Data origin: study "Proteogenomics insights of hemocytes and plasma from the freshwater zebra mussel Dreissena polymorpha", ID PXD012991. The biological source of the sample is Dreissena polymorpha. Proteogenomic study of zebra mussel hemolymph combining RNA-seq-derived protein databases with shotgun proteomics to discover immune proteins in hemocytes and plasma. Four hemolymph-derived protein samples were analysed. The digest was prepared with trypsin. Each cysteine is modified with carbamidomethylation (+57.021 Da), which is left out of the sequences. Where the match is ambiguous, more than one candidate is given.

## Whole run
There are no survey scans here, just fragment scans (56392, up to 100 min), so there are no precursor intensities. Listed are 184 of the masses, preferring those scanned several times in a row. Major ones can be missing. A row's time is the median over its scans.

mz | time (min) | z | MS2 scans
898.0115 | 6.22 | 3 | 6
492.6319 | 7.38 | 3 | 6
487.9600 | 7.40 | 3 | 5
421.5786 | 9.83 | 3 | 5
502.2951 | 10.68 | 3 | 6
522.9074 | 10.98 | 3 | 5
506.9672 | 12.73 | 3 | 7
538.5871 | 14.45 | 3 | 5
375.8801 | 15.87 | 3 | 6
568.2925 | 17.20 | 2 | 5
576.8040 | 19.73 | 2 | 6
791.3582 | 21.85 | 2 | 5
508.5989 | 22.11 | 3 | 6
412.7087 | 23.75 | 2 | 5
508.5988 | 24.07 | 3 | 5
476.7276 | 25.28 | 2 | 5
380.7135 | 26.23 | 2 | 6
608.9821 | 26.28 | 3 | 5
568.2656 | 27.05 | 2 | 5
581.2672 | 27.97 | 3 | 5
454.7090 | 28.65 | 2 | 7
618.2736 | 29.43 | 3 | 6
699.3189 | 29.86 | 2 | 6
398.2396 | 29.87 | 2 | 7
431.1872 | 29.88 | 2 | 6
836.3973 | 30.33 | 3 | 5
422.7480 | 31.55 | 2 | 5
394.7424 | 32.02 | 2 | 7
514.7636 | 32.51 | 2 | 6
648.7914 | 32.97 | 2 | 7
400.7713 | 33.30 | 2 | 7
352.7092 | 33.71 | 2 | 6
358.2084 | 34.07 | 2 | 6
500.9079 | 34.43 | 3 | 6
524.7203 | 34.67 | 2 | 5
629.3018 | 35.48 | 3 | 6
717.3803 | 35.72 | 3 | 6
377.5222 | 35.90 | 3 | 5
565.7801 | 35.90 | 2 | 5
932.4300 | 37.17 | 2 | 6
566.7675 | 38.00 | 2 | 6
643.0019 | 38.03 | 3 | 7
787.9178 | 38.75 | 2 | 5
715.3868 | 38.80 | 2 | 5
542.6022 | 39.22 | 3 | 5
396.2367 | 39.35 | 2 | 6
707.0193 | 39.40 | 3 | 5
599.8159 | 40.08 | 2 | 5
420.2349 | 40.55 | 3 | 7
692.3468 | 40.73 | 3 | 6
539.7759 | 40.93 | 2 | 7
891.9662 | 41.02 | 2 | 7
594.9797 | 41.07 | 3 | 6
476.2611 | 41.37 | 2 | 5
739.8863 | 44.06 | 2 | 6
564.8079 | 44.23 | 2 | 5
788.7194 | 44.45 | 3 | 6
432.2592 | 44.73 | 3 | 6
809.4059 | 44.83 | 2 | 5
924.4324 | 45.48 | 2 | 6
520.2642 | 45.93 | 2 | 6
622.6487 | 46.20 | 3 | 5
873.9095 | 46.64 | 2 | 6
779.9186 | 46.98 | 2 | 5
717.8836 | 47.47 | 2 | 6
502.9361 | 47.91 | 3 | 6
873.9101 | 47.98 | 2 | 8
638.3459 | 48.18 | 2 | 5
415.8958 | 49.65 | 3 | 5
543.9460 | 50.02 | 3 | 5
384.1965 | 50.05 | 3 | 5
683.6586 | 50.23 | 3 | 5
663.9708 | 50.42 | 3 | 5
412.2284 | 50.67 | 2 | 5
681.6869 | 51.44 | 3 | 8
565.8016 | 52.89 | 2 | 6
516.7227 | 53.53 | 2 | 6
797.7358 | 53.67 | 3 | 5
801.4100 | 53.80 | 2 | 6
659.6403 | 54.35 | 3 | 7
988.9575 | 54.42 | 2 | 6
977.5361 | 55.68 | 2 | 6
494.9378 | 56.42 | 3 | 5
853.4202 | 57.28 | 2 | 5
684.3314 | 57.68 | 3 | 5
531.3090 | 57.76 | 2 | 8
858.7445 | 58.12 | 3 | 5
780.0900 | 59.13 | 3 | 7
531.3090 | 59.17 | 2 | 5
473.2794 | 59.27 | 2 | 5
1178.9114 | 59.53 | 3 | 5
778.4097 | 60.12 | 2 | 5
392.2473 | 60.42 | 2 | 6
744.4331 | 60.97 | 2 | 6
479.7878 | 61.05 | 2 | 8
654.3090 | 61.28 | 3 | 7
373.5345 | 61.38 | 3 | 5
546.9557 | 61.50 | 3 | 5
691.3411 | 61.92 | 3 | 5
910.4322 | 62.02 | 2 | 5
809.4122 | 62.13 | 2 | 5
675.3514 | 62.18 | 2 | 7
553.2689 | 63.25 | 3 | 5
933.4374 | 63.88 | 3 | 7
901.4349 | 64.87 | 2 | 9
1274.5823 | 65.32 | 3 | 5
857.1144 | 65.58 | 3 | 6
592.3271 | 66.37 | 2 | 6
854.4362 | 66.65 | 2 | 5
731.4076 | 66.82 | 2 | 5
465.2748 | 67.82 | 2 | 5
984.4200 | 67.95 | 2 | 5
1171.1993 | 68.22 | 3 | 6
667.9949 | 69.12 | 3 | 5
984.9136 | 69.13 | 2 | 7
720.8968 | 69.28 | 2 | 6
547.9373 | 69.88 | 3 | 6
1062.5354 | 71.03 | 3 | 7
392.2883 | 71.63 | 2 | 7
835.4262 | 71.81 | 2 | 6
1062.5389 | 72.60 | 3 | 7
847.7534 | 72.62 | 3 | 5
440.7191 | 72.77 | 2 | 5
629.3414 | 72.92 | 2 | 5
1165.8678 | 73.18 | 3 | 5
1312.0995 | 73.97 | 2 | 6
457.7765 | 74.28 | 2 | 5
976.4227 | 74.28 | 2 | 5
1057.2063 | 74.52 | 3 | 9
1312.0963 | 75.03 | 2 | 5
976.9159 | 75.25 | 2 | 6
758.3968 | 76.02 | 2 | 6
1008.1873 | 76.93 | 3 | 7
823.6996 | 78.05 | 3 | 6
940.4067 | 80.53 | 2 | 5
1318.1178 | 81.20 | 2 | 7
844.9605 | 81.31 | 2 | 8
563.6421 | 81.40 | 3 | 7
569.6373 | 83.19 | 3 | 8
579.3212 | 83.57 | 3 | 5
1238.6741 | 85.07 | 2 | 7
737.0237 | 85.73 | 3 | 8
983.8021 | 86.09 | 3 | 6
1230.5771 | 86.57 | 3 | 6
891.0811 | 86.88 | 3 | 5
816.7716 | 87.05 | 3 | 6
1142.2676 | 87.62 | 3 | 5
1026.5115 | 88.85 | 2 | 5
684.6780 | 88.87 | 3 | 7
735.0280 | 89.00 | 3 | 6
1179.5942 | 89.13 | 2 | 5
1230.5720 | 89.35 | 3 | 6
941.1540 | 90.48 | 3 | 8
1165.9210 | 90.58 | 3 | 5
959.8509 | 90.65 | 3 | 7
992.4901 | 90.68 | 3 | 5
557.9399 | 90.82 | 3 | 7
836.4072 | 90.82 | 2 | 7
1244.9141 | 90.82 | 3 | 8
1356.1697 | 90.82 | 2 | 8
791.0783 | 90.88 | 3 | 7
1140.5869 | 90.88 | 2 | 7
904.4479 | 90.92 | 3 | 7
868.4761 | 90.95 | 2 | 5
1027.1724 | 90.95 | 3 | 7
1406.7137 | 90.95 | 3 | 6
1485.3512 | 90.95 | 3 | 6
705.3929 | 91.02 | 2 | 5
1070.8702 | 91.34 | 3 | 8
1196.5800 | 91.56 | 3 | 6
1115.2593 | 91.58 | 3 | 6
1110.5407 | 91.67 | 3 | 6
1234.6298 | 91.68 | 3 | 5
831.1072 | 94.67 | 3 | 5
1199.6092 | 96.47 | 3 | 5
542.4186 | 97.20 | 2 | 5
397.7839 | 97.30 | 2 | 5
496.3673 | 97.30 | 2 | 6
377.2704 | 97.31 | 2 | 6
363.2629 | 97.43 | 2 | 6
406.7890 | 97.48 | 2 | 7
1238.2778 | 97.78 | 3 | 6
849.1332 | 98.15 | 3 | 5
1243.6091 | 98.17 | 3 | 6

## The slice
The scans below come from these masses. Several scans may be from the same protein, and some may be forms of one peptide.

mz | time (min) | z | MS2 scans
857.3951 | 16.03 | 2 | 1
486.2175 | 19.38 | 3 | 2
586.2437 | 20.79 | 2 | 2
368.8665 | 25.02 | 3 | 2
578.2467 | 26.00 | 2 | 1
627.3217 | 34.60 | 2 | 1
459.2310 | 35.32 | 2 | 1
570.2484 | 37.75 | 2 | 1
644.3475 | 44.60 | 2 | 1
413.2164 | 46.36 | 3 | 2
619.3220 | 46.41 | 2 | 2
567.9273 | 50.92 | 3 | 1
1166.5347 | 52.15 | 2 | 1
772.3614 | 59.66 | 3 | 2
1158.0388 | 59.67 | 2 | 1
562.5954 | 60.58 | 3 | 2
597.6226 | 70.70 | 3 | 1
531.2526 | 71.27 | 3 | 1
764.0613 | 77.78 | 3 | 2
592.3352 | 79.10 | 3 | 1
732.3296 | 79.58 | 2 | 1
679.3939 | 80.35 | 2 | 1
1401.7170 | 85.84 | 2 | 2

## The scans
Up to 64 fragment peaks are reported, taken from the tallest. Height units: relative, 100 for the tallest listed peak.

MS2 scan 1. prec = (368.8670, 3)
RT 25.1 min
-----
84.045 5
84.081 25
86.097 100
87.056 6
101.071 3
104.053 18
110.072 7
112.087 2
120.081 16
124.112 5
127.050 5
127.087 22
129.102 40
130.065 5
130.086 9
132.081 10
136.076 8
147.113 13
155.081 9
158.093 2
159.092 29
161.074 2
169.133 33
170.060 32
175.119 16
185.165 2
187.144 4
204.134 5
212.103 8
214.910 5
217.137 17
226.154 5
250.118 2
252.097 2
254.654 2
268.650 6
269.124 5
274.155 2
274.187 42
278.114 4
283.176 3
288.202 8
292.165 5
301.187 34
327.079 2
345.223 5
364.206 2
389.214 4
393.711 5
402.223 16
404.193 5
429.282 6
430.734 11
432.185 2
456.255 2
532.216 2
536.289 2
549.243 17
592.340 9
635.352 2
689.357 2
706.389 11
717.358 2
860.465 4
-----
Proposed sequence: IMGPNYKPGK
Posterior probability: 0.99
Matched peaks: 84.081 -> imm(K-NH3), 86.097 -> imm(L/I), 87.056 -> imm(N), 104.053 -> imm(M), 129.102 -> y1-H2O, 130.086 -> y1-NH3, 136.076 -> imm(Y), 147.113 -> y1, 204.134 -> y2, 217.137 -> a2, 269.124 -> internal GPN, 274.155 -> a3, 283.176 -> y3-H2O, 301.187 -> y3, 393.711 -> y7-NH3++, 402.223 -> y7++, 429.282 -> y4, 430.734 -> y8++, 432.185 -> internal GPNY, 592.340 -> y5, 689.357 -> y6-NH3, 706.389 -> y6, 860.465 -> y8

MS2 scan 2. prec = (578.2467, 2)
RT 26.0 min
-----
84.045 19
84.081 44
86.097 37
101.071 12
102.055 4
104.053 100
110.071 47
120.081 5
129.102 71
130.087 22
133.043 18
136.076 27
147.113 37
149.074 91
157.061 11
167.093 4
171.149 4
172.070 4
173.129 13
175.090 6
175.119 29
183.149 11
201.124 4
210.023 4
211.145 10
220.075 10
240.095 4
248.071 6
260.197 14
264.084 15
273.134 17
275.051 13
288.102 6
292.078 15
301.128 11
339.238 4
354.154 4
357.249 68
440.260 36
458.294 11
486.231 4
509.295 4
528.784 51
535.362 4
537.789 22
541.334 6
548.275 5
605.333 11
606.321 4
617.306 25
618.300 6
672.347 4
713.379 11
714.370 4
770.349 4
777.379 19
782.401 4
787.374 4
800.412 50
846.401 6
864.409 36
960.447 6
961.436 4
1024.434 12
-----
Proposed sequence: MCSGDM(+15.99)TPLK
Posterior probability: 0.99
Matched peaks: 84.081 -> imm(K-NH3), 86.097 -> imm(L/I), 104.053 -> imm(M), 129.102 -> y1-H2O, 130.087 -> y1-NH3, 133.043 -> imm(C(cam)), 147.113 -> y1, 260.197 -> y2, 264.084 -> a2, 292.078 -> b2, 339.238 -> y3-H2O, 357.249 -> y3, 458.294 -> y4, 541.334 -> y5-CH4SO, 605.333 -> y5, 713.379 -> y7-CH4SO, 777.379 -> y7, 800.412 -> y8-CH4SO, 846.401 -> y8-H2O, 864.409 -> y8, 960.447 -> y9-CH4SO, 1024.434 -> y9

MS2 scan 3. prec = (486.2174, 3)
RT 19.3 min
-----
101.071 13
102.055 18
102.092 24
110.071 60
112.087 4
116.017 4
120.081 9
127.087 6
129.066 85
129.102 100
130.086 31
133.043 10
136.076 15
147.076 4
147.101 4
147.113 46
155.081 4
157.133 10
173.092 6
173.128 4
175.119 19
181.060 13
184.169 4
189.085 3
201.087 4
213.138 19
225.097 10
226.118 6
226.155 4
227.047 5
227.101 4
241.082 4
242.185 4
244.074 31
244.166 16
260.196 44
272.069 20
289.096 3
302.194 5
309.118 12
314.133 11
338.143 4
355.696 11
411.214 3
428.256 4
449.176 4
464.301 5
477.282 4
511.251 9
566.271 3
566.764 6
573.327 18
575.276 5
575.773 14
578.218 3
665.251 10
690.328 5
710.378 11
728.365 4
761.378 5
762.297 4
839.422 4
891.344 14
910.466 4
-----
Proposed sequence: ECQEAEHSPELK
Posterior probability: 0.99
Matched peaks: 101.071 -> imm(Q), 102.055 -> a1, 110.071 -> imm(H), 129.102 -> y1-H2O, 130.086 -> y1-NH3, 133.043 -> imm(C(cam)), 147.113 -> y1, 242.185 -> y2-H2O, 260.196 -> y2, 272.069 -> b2-H2O, 314.133 -> internal SPE, 338.143 -> internal AEH, 355.696 -> y6++, 411.214 -> y7-H2O++, 511.251 -> y9-H2O++, 573.327 -> y5, 575.276 -> y10-H2O++, 575.773 -> y10-NH3++, 710.378 -> y6, 839.422 -> y7, 910.466 -> y8

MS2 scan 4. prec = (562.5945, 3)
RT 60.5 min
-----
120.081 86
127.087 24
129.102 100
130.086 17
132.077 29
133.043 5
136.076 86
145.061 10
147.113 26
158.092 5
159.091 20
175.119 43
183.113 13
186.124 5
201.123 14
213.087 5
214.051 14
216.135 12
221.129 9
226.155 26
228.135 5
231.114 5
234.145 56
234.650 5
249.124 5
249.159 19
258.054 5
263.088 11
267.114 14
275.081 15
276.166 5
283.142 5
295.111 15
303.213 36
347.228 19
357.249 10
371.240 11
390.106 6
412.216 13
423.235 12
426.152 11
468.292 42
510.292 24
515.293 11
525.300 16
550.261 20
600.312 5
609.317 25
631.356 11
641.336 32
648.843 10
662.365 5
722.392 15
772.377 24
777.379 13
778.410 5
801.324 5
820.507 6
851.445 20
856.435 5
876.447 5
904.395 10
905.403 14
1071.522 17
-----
Proposed sequence: NCDPKGELMMYISK
Posterior probability: 0.99
Matched peaks: 129.102 -> y1-H2O, 130.086 -> y1-NH3, 133.043 -> imm(C(cam)), 136.076 -> imm(Y), 147.113 -> y1, 216.135 -> y2-H2O, 234.145 -> y2, 258.054 -> b2-NH3, 275.081 -> b2, 347.228 -> y3, 390.106 -> b3, 412.216 -> internal PKGE, 426.152 -> internal MMY, 510.292 -> y4, 525.300 -> internal PKGEL, 600.312 -> y10++, 641.336 -> y5, 648.843 -> y11++, 772.377 -> y6, 801.324 -> b7, 1071.522 -> y9

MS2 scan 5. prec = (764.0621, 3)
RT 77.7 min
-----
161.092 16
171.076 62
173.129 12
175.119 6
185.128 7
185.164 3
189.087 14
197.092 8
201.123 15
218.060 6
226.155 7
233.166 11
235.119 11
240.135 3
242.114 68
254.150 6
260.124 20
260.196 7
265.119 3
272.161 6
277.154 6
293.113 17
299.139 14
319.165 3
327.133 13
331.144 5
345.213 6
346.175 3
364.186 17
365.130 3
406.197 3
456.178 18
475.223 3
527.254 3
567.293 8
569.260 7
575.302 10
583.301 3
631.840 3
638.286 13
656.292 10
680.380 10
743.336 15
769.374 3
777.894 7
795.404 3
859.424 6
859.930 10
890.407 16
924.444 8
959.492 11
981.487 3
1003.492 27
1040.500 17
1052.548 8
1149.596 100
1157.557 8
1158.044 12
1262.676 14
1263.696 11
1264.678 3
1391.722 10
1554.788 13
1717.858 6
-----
Proposed sequence: STAISLYYEIPKEDLCFIK
Posterior probability: 0.99
Matched peaks: 161.092 -> a2, 171.076 -> b2-H2O, 173.129 -> internal IS-CO, 185.128 -> internal AI, 189.087 -> b2, 201.123 -> internal IS, 226.155 -> internal PK, 242.114 -> b3-H2O, 254.150 -> internal AIS-H2O, 260.124 -> b3, 260.196 -> y2, 265.119 -> internal YE-CO, 272.161 -> internal AIS, 277.154 -> internal LY, 293.113 -> internal YE, 299.139 -> internal YY-CO, 327.133 -> internal YY, 346.175 -> internal SLY-H2O, 364.186 -> internal SLY, 406.197 -> internal YEI, 456.178 -> internal YYE, 567.293 -> y4, 569.260 -> internal LYYE, 575.302 -> y9++, 631.840 -> y10++, 680.380 -> y5, 743.336 -> internal PKEDLC, 769.374 -> y12-NH3++, 777.894 -> y12++, 795.404 -> y6, 859.424 -> y13++, 859.930 -> y13++ iso1, 924.444 -> y7, 959.492 -> y15++, 1052.548 -> y8, 1149.596 -> y9, 1262.676 -> y10, 1391.722 -> y11, 1554.788 -> y12, 1717.858 -> y13

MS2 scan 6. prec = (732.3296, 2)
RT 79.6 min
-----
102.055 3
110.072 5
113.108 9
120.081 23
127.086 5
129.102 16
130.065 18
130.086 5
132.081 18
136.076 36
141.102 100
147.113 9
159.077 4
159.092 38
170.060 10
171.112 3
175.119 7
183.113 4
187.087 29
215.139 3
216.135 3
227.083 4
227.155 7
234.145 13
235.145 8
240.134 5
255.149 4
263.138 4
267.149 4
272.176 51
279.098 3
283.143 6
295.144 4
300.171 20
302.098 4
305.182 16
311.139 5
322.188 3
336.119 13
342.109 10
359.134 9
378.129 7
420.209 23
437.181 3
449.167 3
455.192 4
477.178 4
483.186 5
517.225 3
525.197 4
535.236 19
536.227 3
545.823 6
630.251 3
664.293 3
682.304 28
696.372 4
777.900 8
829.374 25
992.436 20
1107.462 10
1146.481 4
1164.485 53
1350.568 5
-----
Proposed sequence: LWGDYFFDDASK
Posterior probability: 0.99
Matched peaks: 120.081 -> imm(F), 129.102 -> y1-H2O, 130.086 -> y1-NH3, 136.076 -> imm(Y), 147.113 -> y1, 159.077 -> internal AS, 159.092 -> imm(W), 216.135 -> y2-H2O, 234.145 -> y2, 267.149 -> internal FF-CO, 272.176 -> a2, 279.098 -> internal DY, 283.143 -> internal YF-CO, 295.144 -> internal FF, 300.171 -> b2, 302.098 -> internal DDA, 305.182 -> y3, 311.139 -> internal YF, 336.119 -> internal GDY, 359.134 -> internal WGD, 378.129 -> internal FDD, 420.209 -> y4, 449.167 -> internal FDDA, 483.186 -> internal GDYF, 517.225 -> y5-H2O, 525.197 -> internal FFDD, 535.236 -> y5, 664.293 -> y6-H2O, 682.304 -> y6, 829.374 -> y7, 992.436 -> y8, 1107.462 -> y9, 1146.481 -> y10-H2O, 1164.485 -> y10, 1350.568 -> y11

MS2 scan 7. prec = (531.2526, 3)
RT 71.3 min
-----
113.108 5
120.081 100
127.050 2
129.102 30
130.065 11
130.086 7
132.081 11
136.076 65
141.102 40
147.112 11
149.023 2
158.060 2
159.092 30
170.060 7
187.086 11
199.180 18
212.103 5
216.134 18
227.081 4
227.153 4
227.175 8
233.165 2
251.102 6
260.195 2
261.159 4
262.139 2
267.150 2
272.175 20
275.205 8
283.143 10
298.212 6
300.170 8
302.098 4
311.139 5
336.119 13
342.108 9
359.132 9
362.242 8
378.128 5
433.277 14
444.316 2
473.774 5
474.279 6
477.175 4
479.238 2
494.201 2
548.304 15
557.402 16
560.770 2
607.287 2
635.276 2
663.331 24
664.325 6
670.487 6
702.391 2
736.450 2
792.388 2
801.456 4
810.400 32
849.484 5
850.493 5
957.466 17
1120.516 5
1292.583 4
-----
Against scan 6, the neutral mass is about 128.09 Da heavier. The peaks in common include scan 6's b2 and y1. Shifted by that mass: that scan's y2 to 362.242 (y3 here), y3 to 433.277 (y4 here), y4 to 548.304 (y5 here), y5 to 663.331 (y6 here), y6 to 810.400 (y7 here).
Proposed sequence: LWGDYFFDDASKK
Posterior probability: 0.95
Matched peaks: 120.081 -> imm(F), 129.102 -> y1-H2O, 130.086 -> y1-NH3, 136.076 -> imm(Y), 147.112 -> y1, 159.092 -> imm(W), 216.134 -> internal SK, 272.175 -> a2, 275.205 -> y2, 283.143 -> internal YF-CO, 300.170 -> b2, 302.098 -> internal DDA, 311.139 -> internal YF, 336.119 -> internal GDY, 362.242 -> y3, 378.128 -> internal FDD, 433.277 -> y4, 479.238 -> y8++, 548.304 -> y5, 560.770 -> y9++, 607.287 -> a5, 635.276 -> b5, 663.331 -> y6, 792.388 -> y7-H2O, 810.400 -> y7, 957.466 -> y8, 1120.516 -> y9, 1292.583 -> y11

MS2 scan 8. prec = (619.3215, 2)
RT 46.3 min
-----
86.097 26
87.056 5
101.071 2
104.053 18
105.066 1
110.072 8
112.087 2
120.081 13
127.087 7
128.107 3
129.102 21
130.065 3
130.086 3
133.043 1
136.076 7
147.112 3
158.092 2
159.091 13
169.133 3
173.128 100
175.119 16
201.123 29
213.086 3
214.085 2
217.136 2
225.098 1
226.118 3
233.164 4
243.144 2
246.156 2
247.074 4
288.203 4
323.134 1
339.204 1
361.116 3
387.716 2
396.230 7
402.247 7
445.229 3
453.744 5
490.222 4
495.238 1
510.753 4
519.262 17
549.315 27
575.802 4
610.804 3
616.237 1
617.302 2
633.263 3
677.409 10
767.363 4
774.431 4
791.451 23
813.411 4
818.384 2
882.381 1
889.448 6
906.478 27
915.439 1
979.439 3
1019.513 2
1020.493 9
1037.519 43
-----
Proposed sequence: SIMDNKFNIR
Posterior probability: 0.99
Matched peaks: 86.097 -> imm(L/I), 87.056 -> imm(N), 104.053 -> imm(M), 112.087 -> imm(R-NH3), 120.081 -> imm(F), 158.092 -> y1-NH3, 173.128 -> a2, 175.119 -> y1, 201.123 -> b2, 243.144 -> internal NK, 247.074 -> internal MD, 288.203 -> y2, 339.204 -> y5++, 361.116 -> internal MDN, 387.716 -> y6-NH3++, 396.230 -> y6++, 402.247 -> y3, 445.229 -> y7-NH3++, 453.744 -> y7++, 510.753 -> y8-NH3++, 519.262 -> y8++, 549.315 -> y4, 575.802 -> y9++, 610.804 -> p-NH3++, 677.409 -> y5, 774.431 -> y6-NH3, 791.451 -> y6, 818.384 -> b7-H2O, 889.448 -> y7-NH3, 906.478 -> y7, 1019.513 -> y8-H2O, 1020.493 -> y8-NH3, 1037.519 -> y8

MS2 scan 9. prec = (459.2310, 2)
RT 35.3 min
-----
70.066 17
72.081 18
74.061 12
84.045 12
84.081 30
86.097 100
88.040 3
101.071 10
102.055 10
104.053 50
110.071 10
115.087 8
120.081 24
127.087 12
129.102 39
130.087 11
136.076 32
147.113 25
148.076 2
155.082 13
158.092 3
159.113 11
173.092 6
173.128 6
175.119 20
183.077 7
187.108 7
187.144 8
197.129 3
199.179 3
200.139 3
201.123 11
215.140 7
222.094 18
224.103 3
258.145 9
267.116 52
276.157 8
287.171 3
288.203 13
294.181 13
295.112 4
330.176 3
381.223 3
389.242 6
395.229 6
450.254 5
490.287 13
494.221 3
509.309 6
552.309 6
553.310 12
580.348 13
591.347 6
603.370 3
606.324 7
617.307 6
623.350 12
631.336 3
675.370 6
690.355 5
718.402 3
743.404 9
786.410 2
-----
Proposed sequence: MYASK(+43.01)FK
Posterior probability: 0.70
Matched peaks: 84.081 -> imm(K-NH3), 104.053 -> imm(M), 120.081 -> imm(F), 129.102 -> y1-H2O, 130.087 -> y1-NH3, 136.076 -> imm(Y), 147.113 -> y1, 267.116 -> a2, 294.181 -> y2, 295.112 -> b2, 330.176 -> internal ASK(+43.01), 552.309 -> y4, 606.324 -> y5-NH3, 623.350 -> y5, 786.410 -> y6

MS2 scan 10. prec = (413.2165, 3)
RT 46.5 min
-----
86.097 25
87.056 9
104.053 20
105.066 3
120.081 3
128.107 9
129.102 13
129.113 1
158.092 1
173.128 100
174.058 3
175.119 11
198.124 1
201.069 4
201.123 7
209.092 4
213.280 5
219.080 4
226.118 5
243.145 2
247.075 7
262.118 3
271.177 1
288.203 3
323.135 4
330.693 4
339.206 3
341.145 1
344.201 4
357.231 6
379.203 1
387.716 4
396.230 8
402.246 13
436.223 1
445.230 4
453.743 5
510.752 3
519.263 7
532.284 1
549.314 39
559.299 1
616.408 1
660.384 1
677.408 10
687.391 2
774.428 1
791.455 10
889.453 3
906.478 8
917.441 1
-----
Same neutral mass as scan 8, in a different charge state and at about the same time. Recurring here: that scan's y4, y5, y5++, y6, y6++, y7, y7++ and y8++.
Proposed sequence: SIMDNKFNIR
Posterior probability: 0.99
Matched peaks: 86.097 -> imm(L/I), 87.056 -> imm(N), 104.053 -> imm(M), 120.081 -> imm(F), 129.113 -> imm(R), 158.092 -> y1-NH3, 173.128 -> a2, 175.119 -> y1, 201.123 -> b2, 219.080 -> internal MD-CO, 243.145 -> internal NK, 247.075 -> internal MD, 262.118 -> internal FN, 271.177 -> y2-NH3, 288.203 -> y2, 330.693 -> y5-NH3++, 339.206 -> y5++, 387.716 -> y6-NH3++, 396.230 -> y6++, 402.246 -> y3, 445.230 -> y7-NH3++, 453.743 -> y7++, 510.752 -> y8-NH3++, 519.263 -> y8++, 532.284 -> y4-NH3, 549.314 -> y4, 660.384 -> y5-NH3, 677.408 -> y5, 774.428 -> y6-NH3, 791.455 -> y6, 889.453 -> y7-NH3, 906.478 -> y7

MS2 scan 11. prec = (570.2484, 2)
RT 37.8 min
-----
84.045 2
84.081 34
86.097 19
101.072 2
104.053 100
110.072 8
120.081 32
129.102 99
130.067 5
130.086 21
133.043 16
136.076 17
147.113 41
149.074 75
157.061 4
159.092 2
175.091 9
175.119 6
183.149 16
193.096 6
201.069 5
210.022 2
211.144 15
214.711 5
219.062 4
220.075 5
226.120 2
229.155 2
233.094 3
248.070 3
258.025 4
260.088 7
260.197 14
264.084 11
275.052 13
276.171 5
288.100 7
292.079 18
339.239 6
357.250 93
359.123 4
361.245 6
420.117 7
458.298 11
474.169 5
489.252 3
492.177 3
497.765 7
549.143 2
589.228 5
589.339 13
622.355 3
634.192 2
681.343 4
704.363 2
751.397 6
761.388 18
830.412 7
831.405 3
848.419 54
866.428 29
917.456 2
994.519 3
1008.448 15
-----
Against scan 2, the neutral mass is about 16.00 Da lighter. Recurring here: that scan's b2, y1, y2, y3 and y4. Moved by the same mass: that scan's y5 to 589.339, y7 to 761.388, y8 to 848.419, y9 to 1008.448.
Proposed sequence: MCSGDMTPLK
Posterior probability: 0.99
Matched peaks: 84.081 -> imm(K-NH3), 86.097 -> imm(L/I), 104.053 -> imm(M), 129.102 -> y1-H2O, 130.086 -> y1-NH3, 133.043 -> imm(C(cam)), 147.113 -> y1, 183.149 -> internal PL-CO, 211.144 -> internal PL, 220.075 -> internal CS-CO, 233.094 -> internal MT, 248.070 -> internal CS, 260.088 -> internal SGD, 260.197 -> y2, 264.084 -> a2, 292.079 -> b2, 339.239 -> y3-H2O, 357.250 -> y3, 420.117 -> internal CSGD, 458.298 -> y4, 589.339 -> y5, 704.363 -> y6, 761.388 -> y7, 830.412 -> y8-H2O, 848.419 -> y8, 1008.448 -> y9

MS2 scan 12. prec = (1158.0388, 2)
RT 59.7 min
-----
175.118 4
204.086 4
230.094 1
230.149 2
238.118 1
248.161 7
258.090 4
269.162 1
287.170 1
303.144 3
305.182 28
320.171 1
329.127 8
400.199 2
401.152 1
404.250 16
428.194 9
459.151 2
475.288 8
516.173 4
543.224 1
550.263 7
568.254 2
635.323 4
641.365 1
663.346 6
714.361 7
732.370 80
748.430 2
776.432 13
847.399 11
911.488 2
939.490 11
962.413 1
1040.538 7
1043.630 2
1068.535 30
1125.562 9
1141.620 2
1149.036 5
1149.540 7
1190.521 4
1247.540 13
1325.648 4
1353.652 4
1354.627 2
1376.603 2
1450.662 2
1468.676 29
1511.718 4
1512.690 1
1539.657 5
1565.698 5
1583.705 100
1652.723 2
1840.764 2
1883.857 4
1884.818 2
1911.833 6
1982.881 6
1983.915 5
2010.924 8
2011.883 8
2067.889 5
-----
Proposed sequence: YRTELLYEGPMDDPCAVGTK
Posterior probability: 0.99
Matched peaks: 230.094 -> internal PC-CO, 230.149 -> y2-H2O, 248.161 -> y2, 258.090 -> internal PC, 287.170 -> y3-H2O, 303.144 -> b2-NH3, 305.182 -> y3, 320.171 -> b2, 329.127 -> internal PCA, 401.152 -> internal GPMD, 404.250 -> y4, 428.194 -> internal PCAV, 459.151 -> internal PMDD, 475.288 -> y5, 550.263 -> b4, 635.323 -> y6, 663.346 -> b5, 714.361 -> y7-H2O, 732.370 -> y7, 776.432 -> b6, 847.399 -> y8, 939.490 -> b7, 962.413 -> y9, 1040.538 -> a8, 1068.535 -> b8, 1125.562 -> b9, 1149.036 -> p-H2O++, 1149.540 -> p-NH3++, 1190.521 -> y11, 1247.540 -> y12, 1325.648 -> a11, 1353.652 -> b11, 1376.603 -> y13, 1450.662 -> b12-H2O, 1468.676 -> b12, 1539.657 -> y14, 1565.698 -> b13-H2O, 1583.705 -> b13, 1652.723 -> y15, 1840.764 -> b15, 1911.833 -> b16, 2067.889 -> b18

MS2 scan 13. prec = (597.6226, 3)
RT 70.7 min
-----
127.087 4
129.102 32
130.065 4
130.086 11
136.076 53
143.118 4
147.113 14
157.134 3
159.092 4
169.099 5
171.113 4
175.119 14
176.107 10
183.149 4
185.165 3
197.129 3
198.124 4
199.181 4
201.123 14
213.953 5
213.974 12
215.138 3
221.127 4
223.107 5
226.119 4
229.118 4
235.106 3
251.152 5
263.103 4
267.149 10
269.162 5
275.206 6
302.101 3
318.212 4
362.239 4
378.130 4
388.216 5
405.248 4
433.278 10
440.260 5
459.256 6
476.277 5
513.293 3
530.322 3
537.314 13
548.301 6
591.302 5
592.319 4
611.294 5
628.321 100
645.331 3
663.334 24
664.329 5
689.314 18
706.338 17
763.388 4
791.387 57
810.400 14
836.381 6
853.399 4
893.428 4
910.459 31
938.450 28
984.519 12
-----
Proposed sequence: RLWGDYFFDDASK(+43.01)K
Posterior probability: 0.85
Matched peaks: 127.087 -> b2-NH3++, 129.102 -> y1-H2O, 130.086 -> y1-NH3, 136.076 -> imm(Y), 147.113 -> y1, 159.092 -> imm(W), 235.106 -> internal FD-CO, 263.103 -> internal FD, 302.101 -> internal DDA, 318.212 -> y2, 378.130 -> internal FDD, 388.216 -> y3-NH3, 405.248 -> y3, 459.256 -> y4-NH3, 476.277 -> y4, 513.293 -> b4, 591.302 -> y5, 611.294 -> b5-NH3, 628.321 -> b5, 689.314 -> y6-NH3, 706.338 -> y6, 763.388 -> a6, 791.387 -> b6, 836.381 -> y7-NH3, 853.399 -> y7, 910.459 -> a7, 938.450 -> b7

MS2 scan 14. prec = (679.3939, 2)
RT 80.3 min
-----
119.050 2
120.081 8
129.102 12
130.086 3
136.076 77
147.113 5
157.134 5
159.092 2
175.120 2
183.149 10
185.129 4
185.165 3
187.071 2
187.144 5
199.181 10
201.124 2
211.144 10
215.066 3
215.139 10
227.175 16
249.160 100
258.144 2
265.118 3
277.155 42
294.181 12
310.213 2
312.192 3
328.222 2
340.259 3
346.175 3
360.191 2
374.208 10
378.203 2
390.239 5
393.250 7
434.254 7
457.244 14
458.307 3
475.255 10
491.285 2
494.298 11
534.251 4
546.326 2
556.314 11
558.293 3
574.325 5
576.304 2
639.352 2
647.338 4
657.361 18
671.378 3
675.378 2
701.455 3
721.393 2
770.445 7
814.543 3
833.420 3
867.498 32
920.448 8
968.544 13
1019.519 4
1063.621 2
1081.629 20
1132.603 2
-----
Proposed sequence: YILTPIYTVFK
Posterior probability: 0.99
Matched peaks: 120.081 -> imm(F), 129.102 -> y1-H2O, 130.086 -> y1-NH3, 136.076 -> imm(Y), 147.113 -> y1, 183.149 -> internal PI-CO, 187.144 -> internal LT-CO, 201.124 -> internal TV, 211.144 -> internal PI, 215.139 -> internal LT, 249.160 -> a2, 265.118 -> internal YT, 277.155 -> b2, 294.181 -> y2, 310.213 -> internal ILT-H2O, 312.192 -> internal LTP, 328.222 -> internal ILT, 360.191 -> internal IYT-H2O, 374.208 -> internal PIY, 378.203 -> internal IYT, 390.239 -> b3, 393.250 -> y3, 434.254 -> y7++, 475.255 -> internal TPIY, 491.285 -> b4, 494.298 -> y4, 574.325 -> internal PIYTV, 639.352 -> y5-H2O, 657.361 -> y5, 721.393 -> internal PIYTVF, 770.445 -> y6, 867.498 -> y7, 968.544 -> y8, 1063.621 -> y9-H2O, 1081.629 -> y9
Apparently also in the isolation window: LLLVSWISDNAK (2+, m/z 679.89): 227.175 -> b2, 340.259 -> b3, 534.251 -> y5, 647.338 -> y6, 833.420 -> y7, 920.448 -> y8, 1019.519 -> y9, 1132.603 -> y10

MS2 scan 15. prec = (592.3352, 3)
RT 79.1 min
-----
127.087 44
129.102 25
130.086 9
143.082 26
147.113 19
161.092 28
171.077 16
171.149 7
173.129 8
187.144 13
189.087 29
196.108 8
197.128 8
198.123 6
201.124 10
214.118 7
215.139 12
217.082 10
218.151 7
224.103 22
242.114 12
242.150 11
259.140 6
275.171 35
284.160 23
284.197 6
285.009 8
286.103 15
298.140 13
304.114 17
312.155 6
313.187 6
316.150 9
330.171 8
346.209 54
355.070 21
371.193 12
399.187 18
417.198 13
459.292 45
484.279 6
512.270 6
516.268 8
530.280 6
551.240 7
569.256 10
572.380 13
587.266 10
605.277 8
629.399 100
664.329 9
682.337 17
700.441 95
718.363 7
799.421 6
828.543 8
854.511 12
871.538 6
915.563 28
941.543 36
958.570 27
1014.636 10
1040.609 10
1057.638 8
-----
Proposed sequence: STLTDSLVSK(+43.01)AGIIAGAK
Posterior probability: 0.90
Matched peaks: 129.102 -> y1-H2O, 130.086 -> y1-NH3, 147.113 -> y1, 161.092 -> a2, 171.077 -> b2-H2O, 187.144 -> internal TL-CO, 189.087 -> b2, 197.128 -> internal TL-H2O, 201.124 -> y2-NH3, 215.139 -> internal TL, 217.082 -> internal TD, 218.151 -> y2, 242.150 -> internal AGI, 259.140 -> internal SK(+43.01), 275.171 -> y3, 284.160 -> b3-H2O, 284.197 -> internal GII, 286.103 -> internal TDS-H2O, 298.140 -> internal DSL-H2O, 304.114 -> internal TDS, 313.187 -> internal IAGA, 316.150 -> internal DSL, 346.209 -> y4, 417.198 -> internal LTDS, 459.292 -> y5, 572.380 -> y6, 587.266 -> b6-H2O, 605.277 -> b6, 629.399 -> y7, 700.441 -> y8, 718.363 -> b7, 799.421 -> b8-H2O, 854.511 -> y9-NH3, 871.538 -> y9, 941.543 -> y10-NH3, 958.570 -> y10, 1040.609 -> y11-NH3, 1057.638 -> y11

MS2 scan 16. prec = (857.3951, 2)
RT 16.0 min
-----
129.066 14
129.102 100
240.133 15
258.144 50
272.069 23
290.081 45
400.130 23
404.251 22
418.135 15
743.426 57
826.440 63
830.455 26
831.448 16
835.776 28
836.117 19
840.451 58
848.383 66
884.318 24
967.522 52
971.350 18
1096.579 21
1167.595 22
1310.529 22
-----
Relative to scan 3, the neutral mass is about 257.15 Da heavier. Moved by the same mass: scan 3's y1 to 404.251 (y3 here), y5 to 830.455 (y7 here), y6 to 967.522 (y8 here), y7 to 1096.579 (y9 here), y8 to 1167.595 (y10 here).
Proposed sequence: ECQEAEHSPELKEK
Posterior probability: 0.99
Matched peaks: 129.102 -> y1-H2O, 258.144 -> y2-H2O, 272.069 -> b2-H2O, 290.081 -> b2, 400.130 -> b3-H2O, 404.251 -> y3, 418.135 -> b3, 743.426 -> y6, 830.455 -> y7, 848.383 -> p-H2O++, 884.318 -> b7, 967.522 -> y8, 971.350 -> b8, 1096.579 -> y9, 1167.595 -> y10, 1310.529 -> b11

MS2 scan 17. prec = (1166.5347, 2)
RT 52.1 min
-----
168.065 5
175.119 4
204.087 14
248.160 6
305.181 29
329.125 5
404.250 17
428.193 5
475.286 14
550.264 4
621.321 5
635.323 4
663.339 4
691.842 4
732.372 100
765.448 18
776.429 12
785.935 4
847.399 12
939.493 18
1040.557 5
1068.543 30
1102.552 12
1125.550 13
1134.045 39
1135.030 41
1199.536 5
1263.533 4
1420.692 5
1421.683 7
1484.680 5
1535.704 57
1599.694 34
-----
Proposed sequence: YRTELLYEGPM(+15.99)DDPCAVGTK selected as M+1
Posterior probability: 0.98
Matched peaks: 248.160 -> y2, 305.181 -> y3, 329.125 -> internal PCA, 404.250 -> y4, 428.193 -> internal PCAV, 475.286 -> y5, 550.264 -> b4, 635.323 -> y6, 663.339 -> b5, 732.372 -> y7, 776.429 -> b6, 847.399 -> y8, 939.493 -> b7, 1068.543 -> b8, 1125.550 -> b9, 1199.536 -> y12-CH4SO, 1263.533 -> y12, 1484.680 -> b12, 1535.704 -> b13-CH4SO, 1599.694 -> b13

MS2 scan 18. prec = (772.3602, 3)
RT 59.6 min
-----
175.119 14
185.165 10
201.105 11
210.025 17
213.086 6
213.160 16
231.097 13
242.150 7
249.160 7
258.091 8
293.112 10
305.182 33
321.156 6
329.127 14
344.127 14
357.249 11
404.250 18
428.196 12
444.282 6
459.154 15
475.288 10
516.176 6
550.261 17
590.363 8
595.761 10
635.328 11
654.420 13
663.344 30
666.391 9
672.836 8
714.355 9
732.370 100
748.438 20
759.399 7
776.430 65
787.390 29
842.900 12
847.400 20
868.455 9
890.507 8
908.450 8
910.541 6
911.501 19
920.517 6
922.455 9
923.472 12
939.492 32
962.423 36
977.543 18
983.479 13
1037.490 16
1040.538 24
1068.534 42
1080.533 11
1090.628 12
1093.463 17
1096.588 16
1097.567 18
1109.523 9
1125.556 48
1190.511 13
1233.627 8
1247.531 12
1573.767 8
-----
The same neutral mass as scan 12, in a different charge state and at about the same time. Recurring here: that scan's y3, y4, y5, y7, y8, y9, y11 and y12.
Proposed sequence: YRTELLYEGPMDDPCAVGTK
Posterior probability: 0.99
Matched peaks: 213.086 -> internal DP, 231.097 -> internal TE, 258.091 -> internal PC, 293.112 -> internal YE, 305.182 -> y3, 329.127 -> internal PCA, 344.127 -> internal PMD, 404.250 -> y4, 428.196 -> internal PCAV, 459.154 -> internal PMDD, 475.288 -> y5, 550.261 -> b4, 595.761 -> y11++, 663.344 -> b5, 714.355 -> y7-H2O, 732.370 -> y7, 748.438 -> a6, 759.399 -> b6-NH3, 776.430 -> b6, 847.400 -> y8, 911.501 -> a7, 939.492 -> b7, 962.423 -> y9, 1040.538 -> a8, 1068.534 -> b8, 1093.463 -> y10, 1097.567 -> a9, 1125.556 -> b9, 1190.511 -> y11, 1247.531 -> y12

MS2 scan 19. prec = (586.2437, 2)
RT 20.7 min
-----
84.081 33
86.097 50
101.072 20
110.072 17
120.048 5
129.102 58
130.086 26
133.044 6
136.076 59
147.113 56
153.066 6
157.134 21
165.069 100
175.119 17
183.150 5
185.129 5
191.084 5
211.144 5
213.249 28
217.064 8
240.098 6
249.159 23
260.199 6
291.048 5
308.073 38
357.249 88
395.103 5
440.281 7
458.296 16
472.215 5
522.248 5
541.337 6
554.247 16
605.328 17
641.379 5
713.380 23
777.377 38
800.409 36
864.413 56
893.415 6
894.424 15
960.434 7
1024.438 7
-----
Compared with scan 2, this peptide measures about 15.99 Da heavier. Shared peaks include scan 2's y1, y2, y3, y4, y5, y7, y8 and y9. Moved by the same mass: that scan's b2 to 308.073.
Proposed sequence: M(+15.99)CSGDM(+15.99)TPLK
Posterior probability: 0.99
Matched peaks: 84.081 -> imm(K-NH3), 86.097 -> imm(L/I), 120.048 -> a1, 129.102 -> y1-H2O, 130.086 -> y1-NH3, 133.044 -> imm(C(cam)), 147.113 -> y1, 183.150 -> internal PL-CO, 211.144 -> internal PL, 260.199 -> y2, 308.073 -> b2, 357.249 -> y3, 395.103 -> b3, 440.281 -> y4-H2O, 458.296 -> y4, 541.337 -> y5-CH4SO, 554.247 -> p-CH4SO++, 605.328 -> y5, 713.380 -> y7-CH4SO, 777.377 -> y7, 800.409 -> y8-CH4SO, 864.413 -> y8, 1024.438 -> y9

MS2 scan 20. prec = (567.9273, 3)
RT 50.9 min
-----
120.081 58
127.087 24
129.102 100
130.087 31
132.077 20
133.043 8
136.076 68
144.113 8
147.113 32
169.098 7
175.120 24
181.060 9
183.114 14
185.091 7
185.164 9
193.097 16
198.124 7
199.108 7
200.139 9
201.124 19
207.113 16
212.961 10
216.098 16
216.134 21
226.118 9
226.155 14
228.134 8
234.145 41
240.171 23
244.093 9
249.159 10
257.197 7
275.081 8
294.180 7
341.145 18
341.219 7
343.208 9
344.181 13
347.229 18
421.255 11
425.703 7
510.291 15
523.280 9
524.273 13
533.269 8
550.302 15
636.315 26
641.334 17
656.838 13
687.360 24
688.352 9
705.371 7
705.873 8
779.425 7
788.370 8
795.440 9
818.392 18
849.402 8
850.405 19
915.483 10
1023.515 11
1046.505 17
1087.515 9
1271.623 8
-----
Relative to scan 4, the neutral mass is about 16.00 Da heavier. Recurring here: scan 4's b2, y1, y2, y3, y4 and y5. Moved by the same mass, divided by the ion's charge: scan 4's y6 to 788.370, y9 to 1087.515, y11++ to 656.838.
Proposed sequence: NCDPKGELM(+15.99)MYISK
Posterior probability: 0.98
Matched peaks: 129.102 -> y1-H2O, 130.087 -> y1-NH3, 133.043 -> imm(C(cam)), 136.076 -> imm(Y), 147.113 -> y1, 216.134 -> y2-H2O, 234.145 -> y2, 275.081 -> b2, 347.229 -> y3, 510.291 -> y4, 641.334 -> y5, 656.838 -> y11++, 788.370 -> y6, 1023.515 -> y9-CH4SO, 1087.515 -> y9

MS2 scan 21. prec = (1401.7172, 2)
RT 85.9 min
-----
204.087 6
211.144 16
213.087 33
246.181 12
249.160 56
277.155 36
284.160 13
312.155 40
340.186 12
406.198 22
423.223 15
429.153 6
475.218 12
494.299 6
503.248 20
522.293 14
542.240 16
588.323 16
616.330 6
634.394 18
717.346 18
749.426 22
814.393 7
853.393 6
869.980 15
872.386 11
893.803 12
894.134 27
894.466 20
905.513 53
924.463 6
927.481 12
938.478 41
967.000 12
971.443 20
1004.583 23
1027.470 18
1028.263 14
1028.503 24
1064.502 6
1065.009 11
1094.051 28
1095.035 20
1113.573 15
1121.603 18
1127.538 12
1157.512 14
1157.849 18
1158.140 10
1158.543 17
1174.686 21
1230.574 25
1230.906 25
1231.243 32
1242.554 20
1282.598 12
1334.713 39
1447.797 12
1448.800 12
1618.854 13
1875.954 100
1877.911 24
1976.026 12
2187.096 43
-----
Proposed sequence: YIEPIPDVPCGNICGLVGVDQFLVK
Posterior probability: 0.99
Matched peaks: 211.144 -> internal PI, 213.087 -> internal PD, 246.181 -> y2, 249.160 -> a2, 277.155 -> b2, 312.155 -> internal PDV, 340.186 -> internal IEP, 406.198 -> b3, 423.223 -> internal PIPD, 429.153 -> internal PCGN, 503.248 -> b4, 522.293 -> internal PIPDV, 542.240 -> internal PCGNI, 616.330 -> b5, 634.394 -> y5, 749.426 -> y6, 905.513 -> y8, 927.481 -> b8, 938.478 -> y17++, 1004.583 -> y9, 1094.051 -> y20++, 1174.686 -> y11, 1334.713 -> y12, 1447.797 -> y13, 1448.800 -> y13 iso1, 1618.854 -> y15, 1875.954 -> y17, 2187.096 -> y20

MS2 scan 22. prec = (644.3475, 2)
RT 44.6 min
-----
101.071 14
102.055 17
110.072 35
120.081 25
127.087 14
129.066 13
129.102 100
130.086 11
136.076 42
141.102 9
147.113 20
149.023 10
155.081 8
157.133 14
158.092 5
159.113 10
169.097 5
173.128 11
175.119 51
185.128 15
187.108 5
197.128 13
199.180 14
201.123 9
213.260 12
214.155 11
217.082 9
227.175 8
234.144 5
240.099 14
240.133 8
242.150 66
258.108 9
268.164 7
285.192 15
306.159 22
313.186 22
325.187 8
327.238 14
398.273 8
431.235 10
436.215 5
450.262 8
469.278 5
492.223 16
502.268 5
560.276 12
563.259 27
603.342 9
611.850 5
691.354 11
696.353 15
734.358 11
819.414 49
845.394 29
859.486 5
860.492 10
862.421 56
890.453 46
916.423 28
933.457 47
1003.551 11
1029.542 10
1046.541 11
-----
Proposed sequence: AGIIAGAK(+43.01)AGEMR
Posterior probability: 0.85
Matched peaks: 101.071 -> a2, 102.055 -> imm(E), 129.066 -> b2, 158.092 -> y1-NH3, 175.119 -> y1, 214.155 -> a3, 240.099 -> internal AGE-H2O, 242.150 -> b3, 258.108 -> internal AGE, 306.159 -> y2, 313.186 -> internal IAGA, 492.223 -> y4, 563.259 -> y5, 734.358 -> y6, 845.394 -> y8-NH3, 862.421 -> y8, 916.423 -> y9-NH3, 933.457 -> y9, 1046.541 -> y10

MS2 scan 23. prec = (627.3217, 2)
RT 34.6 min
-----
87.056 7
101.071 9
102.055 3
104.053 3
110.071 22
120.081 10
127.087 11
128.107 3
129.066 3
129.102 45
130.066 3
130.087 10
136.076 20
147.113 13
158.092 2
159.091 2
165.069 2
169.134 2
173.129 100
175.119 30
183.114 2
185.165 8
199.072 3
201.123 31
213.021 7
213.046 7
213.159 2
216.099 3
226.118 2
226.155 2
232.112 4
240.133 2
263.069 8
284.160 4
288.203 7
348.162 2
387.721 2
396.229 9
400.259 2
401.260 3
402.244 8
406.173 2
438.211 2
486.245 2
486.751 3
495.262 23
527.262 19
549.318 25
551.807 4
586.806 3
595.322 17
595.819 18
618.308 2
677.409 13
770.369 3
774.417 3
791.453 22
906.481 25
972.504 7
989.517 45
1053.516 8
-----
Compared with scan 8, the neutral mass is about 16.00 Da heavier. Recurring here: scan 8's y1, y2, y3, y4, y5, y6, y6++ and y7. Shifted by that mass, divided by the ion's charge: that scan's y8 to 1053.516, y8++ to 527.262.
Proposed sequence: SIM(+15.99)DNKFNIR
Posterior probability: 0.99
Matched peaks: 87.056 -> imm(N), 104.053 -> imm(M), 120.081 -> imm(F), 158.092 -> y1-NH3, 173.129 -> a2, 175.119 -> y1, 183.114 -> b2-H2O, 201.123 -> b2, 263.069 -> internal M(+15.99)D, 284.160 -> b3-CH4SO, 288.203 -> y2, 348.162 -> b3, 387.721 -> y6-NH3++, 396.229 -> y6++, 402.244 -> y3, 495.262 -> y8-CH4SO++, 527.262 -> y8++, 549.318 -> y4, 595.322 -> p-CH4SO++, 595.819 -> p-CH4SO++ iso1, 618.308 -> p-H2O++, 677.409 -> y5, 791.453 -> y6, 906.481 -> y7, 989.517 -> y8-CH4SO, 1053.516 -> y8

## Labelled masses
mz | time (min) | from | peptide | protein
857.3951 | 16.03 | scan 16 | ECQEAEHSPELKEK | Tr-type G domain-containing protein (A0A9D4K7C8)
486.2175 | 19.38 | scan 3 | ECQEAEHSPELK | Tr-type G domain-containing protein (A0A9D4K7C8)
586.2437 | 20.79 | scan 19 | M(+15.99)CSGDM(+15.99)TPLK | Tr-type G domain-containing protein (A0A9D4K7C8)
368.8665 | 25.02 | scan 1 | IMGPNYKPGK | Tr-type G domain-containing protein (A0A9D4K7C8)
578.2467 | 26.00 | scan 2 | MCSGDM(+15.99)TPLK | Tr-type G domain-containing protein (A0A9D4K7C8)
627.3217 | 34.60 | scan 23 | SIM(+15.99)DNKFNIR | Tr-type G domain-containing protein (A0A9D4K7C8)
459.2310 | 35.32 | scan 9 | MYASK(+43.01)FK (uncertain) | Tr-type G domain-containing protein (A0A9D4K7C8), if the peptide is right
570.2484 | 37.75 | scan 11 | MCSGDMTPLK | Tr-type G domain-containing protein (A0A9D4K7C8)
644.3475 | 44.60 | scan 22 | AGIIAGAK(+43.01)AGEMR | Tr-type G domain-containing protein (A0A9D4K7C8)
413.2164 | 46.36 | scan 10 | SIMDNKFNIR | Tr-type G domain-containing protein (A0A9D4K7C8)
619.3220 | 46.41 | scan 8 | SIMDNKFNIR | Tr-type G domain-containing protein (A0A9D4K7C8)
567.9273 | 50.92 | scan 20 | NCDPKGELM(+15.99)MYISK | Tr-type G domain-containing protein (A0A9D4K7C8)
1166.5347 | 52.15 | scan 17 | YRTELLYEGPM(+15.99)DDPCAVGTK selected as M+1 | Tr-type G domain-containing protein (A0A9D4K7C8)
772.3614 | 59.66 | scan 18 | YRTELLYEGPMDDPCAVGTK | Tr-type G domain-containing protein (A0A9D4K7C8)
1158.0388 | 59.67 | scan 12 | YRTELLYEGPMDDPCAVGTK | Tr-type G domain-containing protein (A0A9D4K7C8)
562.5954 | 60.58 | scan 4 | NCDPKGELMMYISK | Tr-type G domain-containing protein (A0A9D4K7C8)
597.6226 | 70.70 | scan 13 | RLWGDYFFDDASK(+43.01)K | Tr-type G domain-containing protein (A0A9D4K7C8)
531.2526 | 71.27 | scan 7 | LWGDYFFDDASKK | Tr-type G domain-containing protein (A0A9D4K7C8)
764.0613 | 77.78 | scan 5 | STAISLYYEIPKEDLCFIK | Tr-type G domain-containing protein (A0A9D4K7C8)
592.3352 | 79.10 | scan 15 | STLTDSLVSK(+43.01)AGIIAGAK | Tr-type G domain-containing protein (A0A9D4K7C8)
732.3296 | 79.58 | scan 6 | LWGDYFFDDASK | Tr-type G domain-containing protein (A0A9D4K7C8)
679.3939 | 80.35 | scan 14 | YILTPIYTVFK | Tr-type G domain-containing protein (A0A9D4K7C8)
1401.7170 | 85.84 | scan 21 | YIEPIPDVPCGNICGLVGVDQFLVK | Tr-type G domain-containing protein (A0A9D4K7C8)

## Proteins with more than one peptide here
- Scans 1, 2, 3, 4, 5, 6, 7, 8, 10, 11, 12, 13, 14, 15, 16, 17, 18, 19, 20, 21, 22 and 23: 15 peptides of Tr-type G domain-containing protein (DPMN_107685, A0A9D4K7C8). These scans cover residues 11-20, 33-55, 72-90, 248-261, 265-274, 281-305, 361-394, 423-432 and 451-475 of its 689 residues. Scan 9 may belong here too.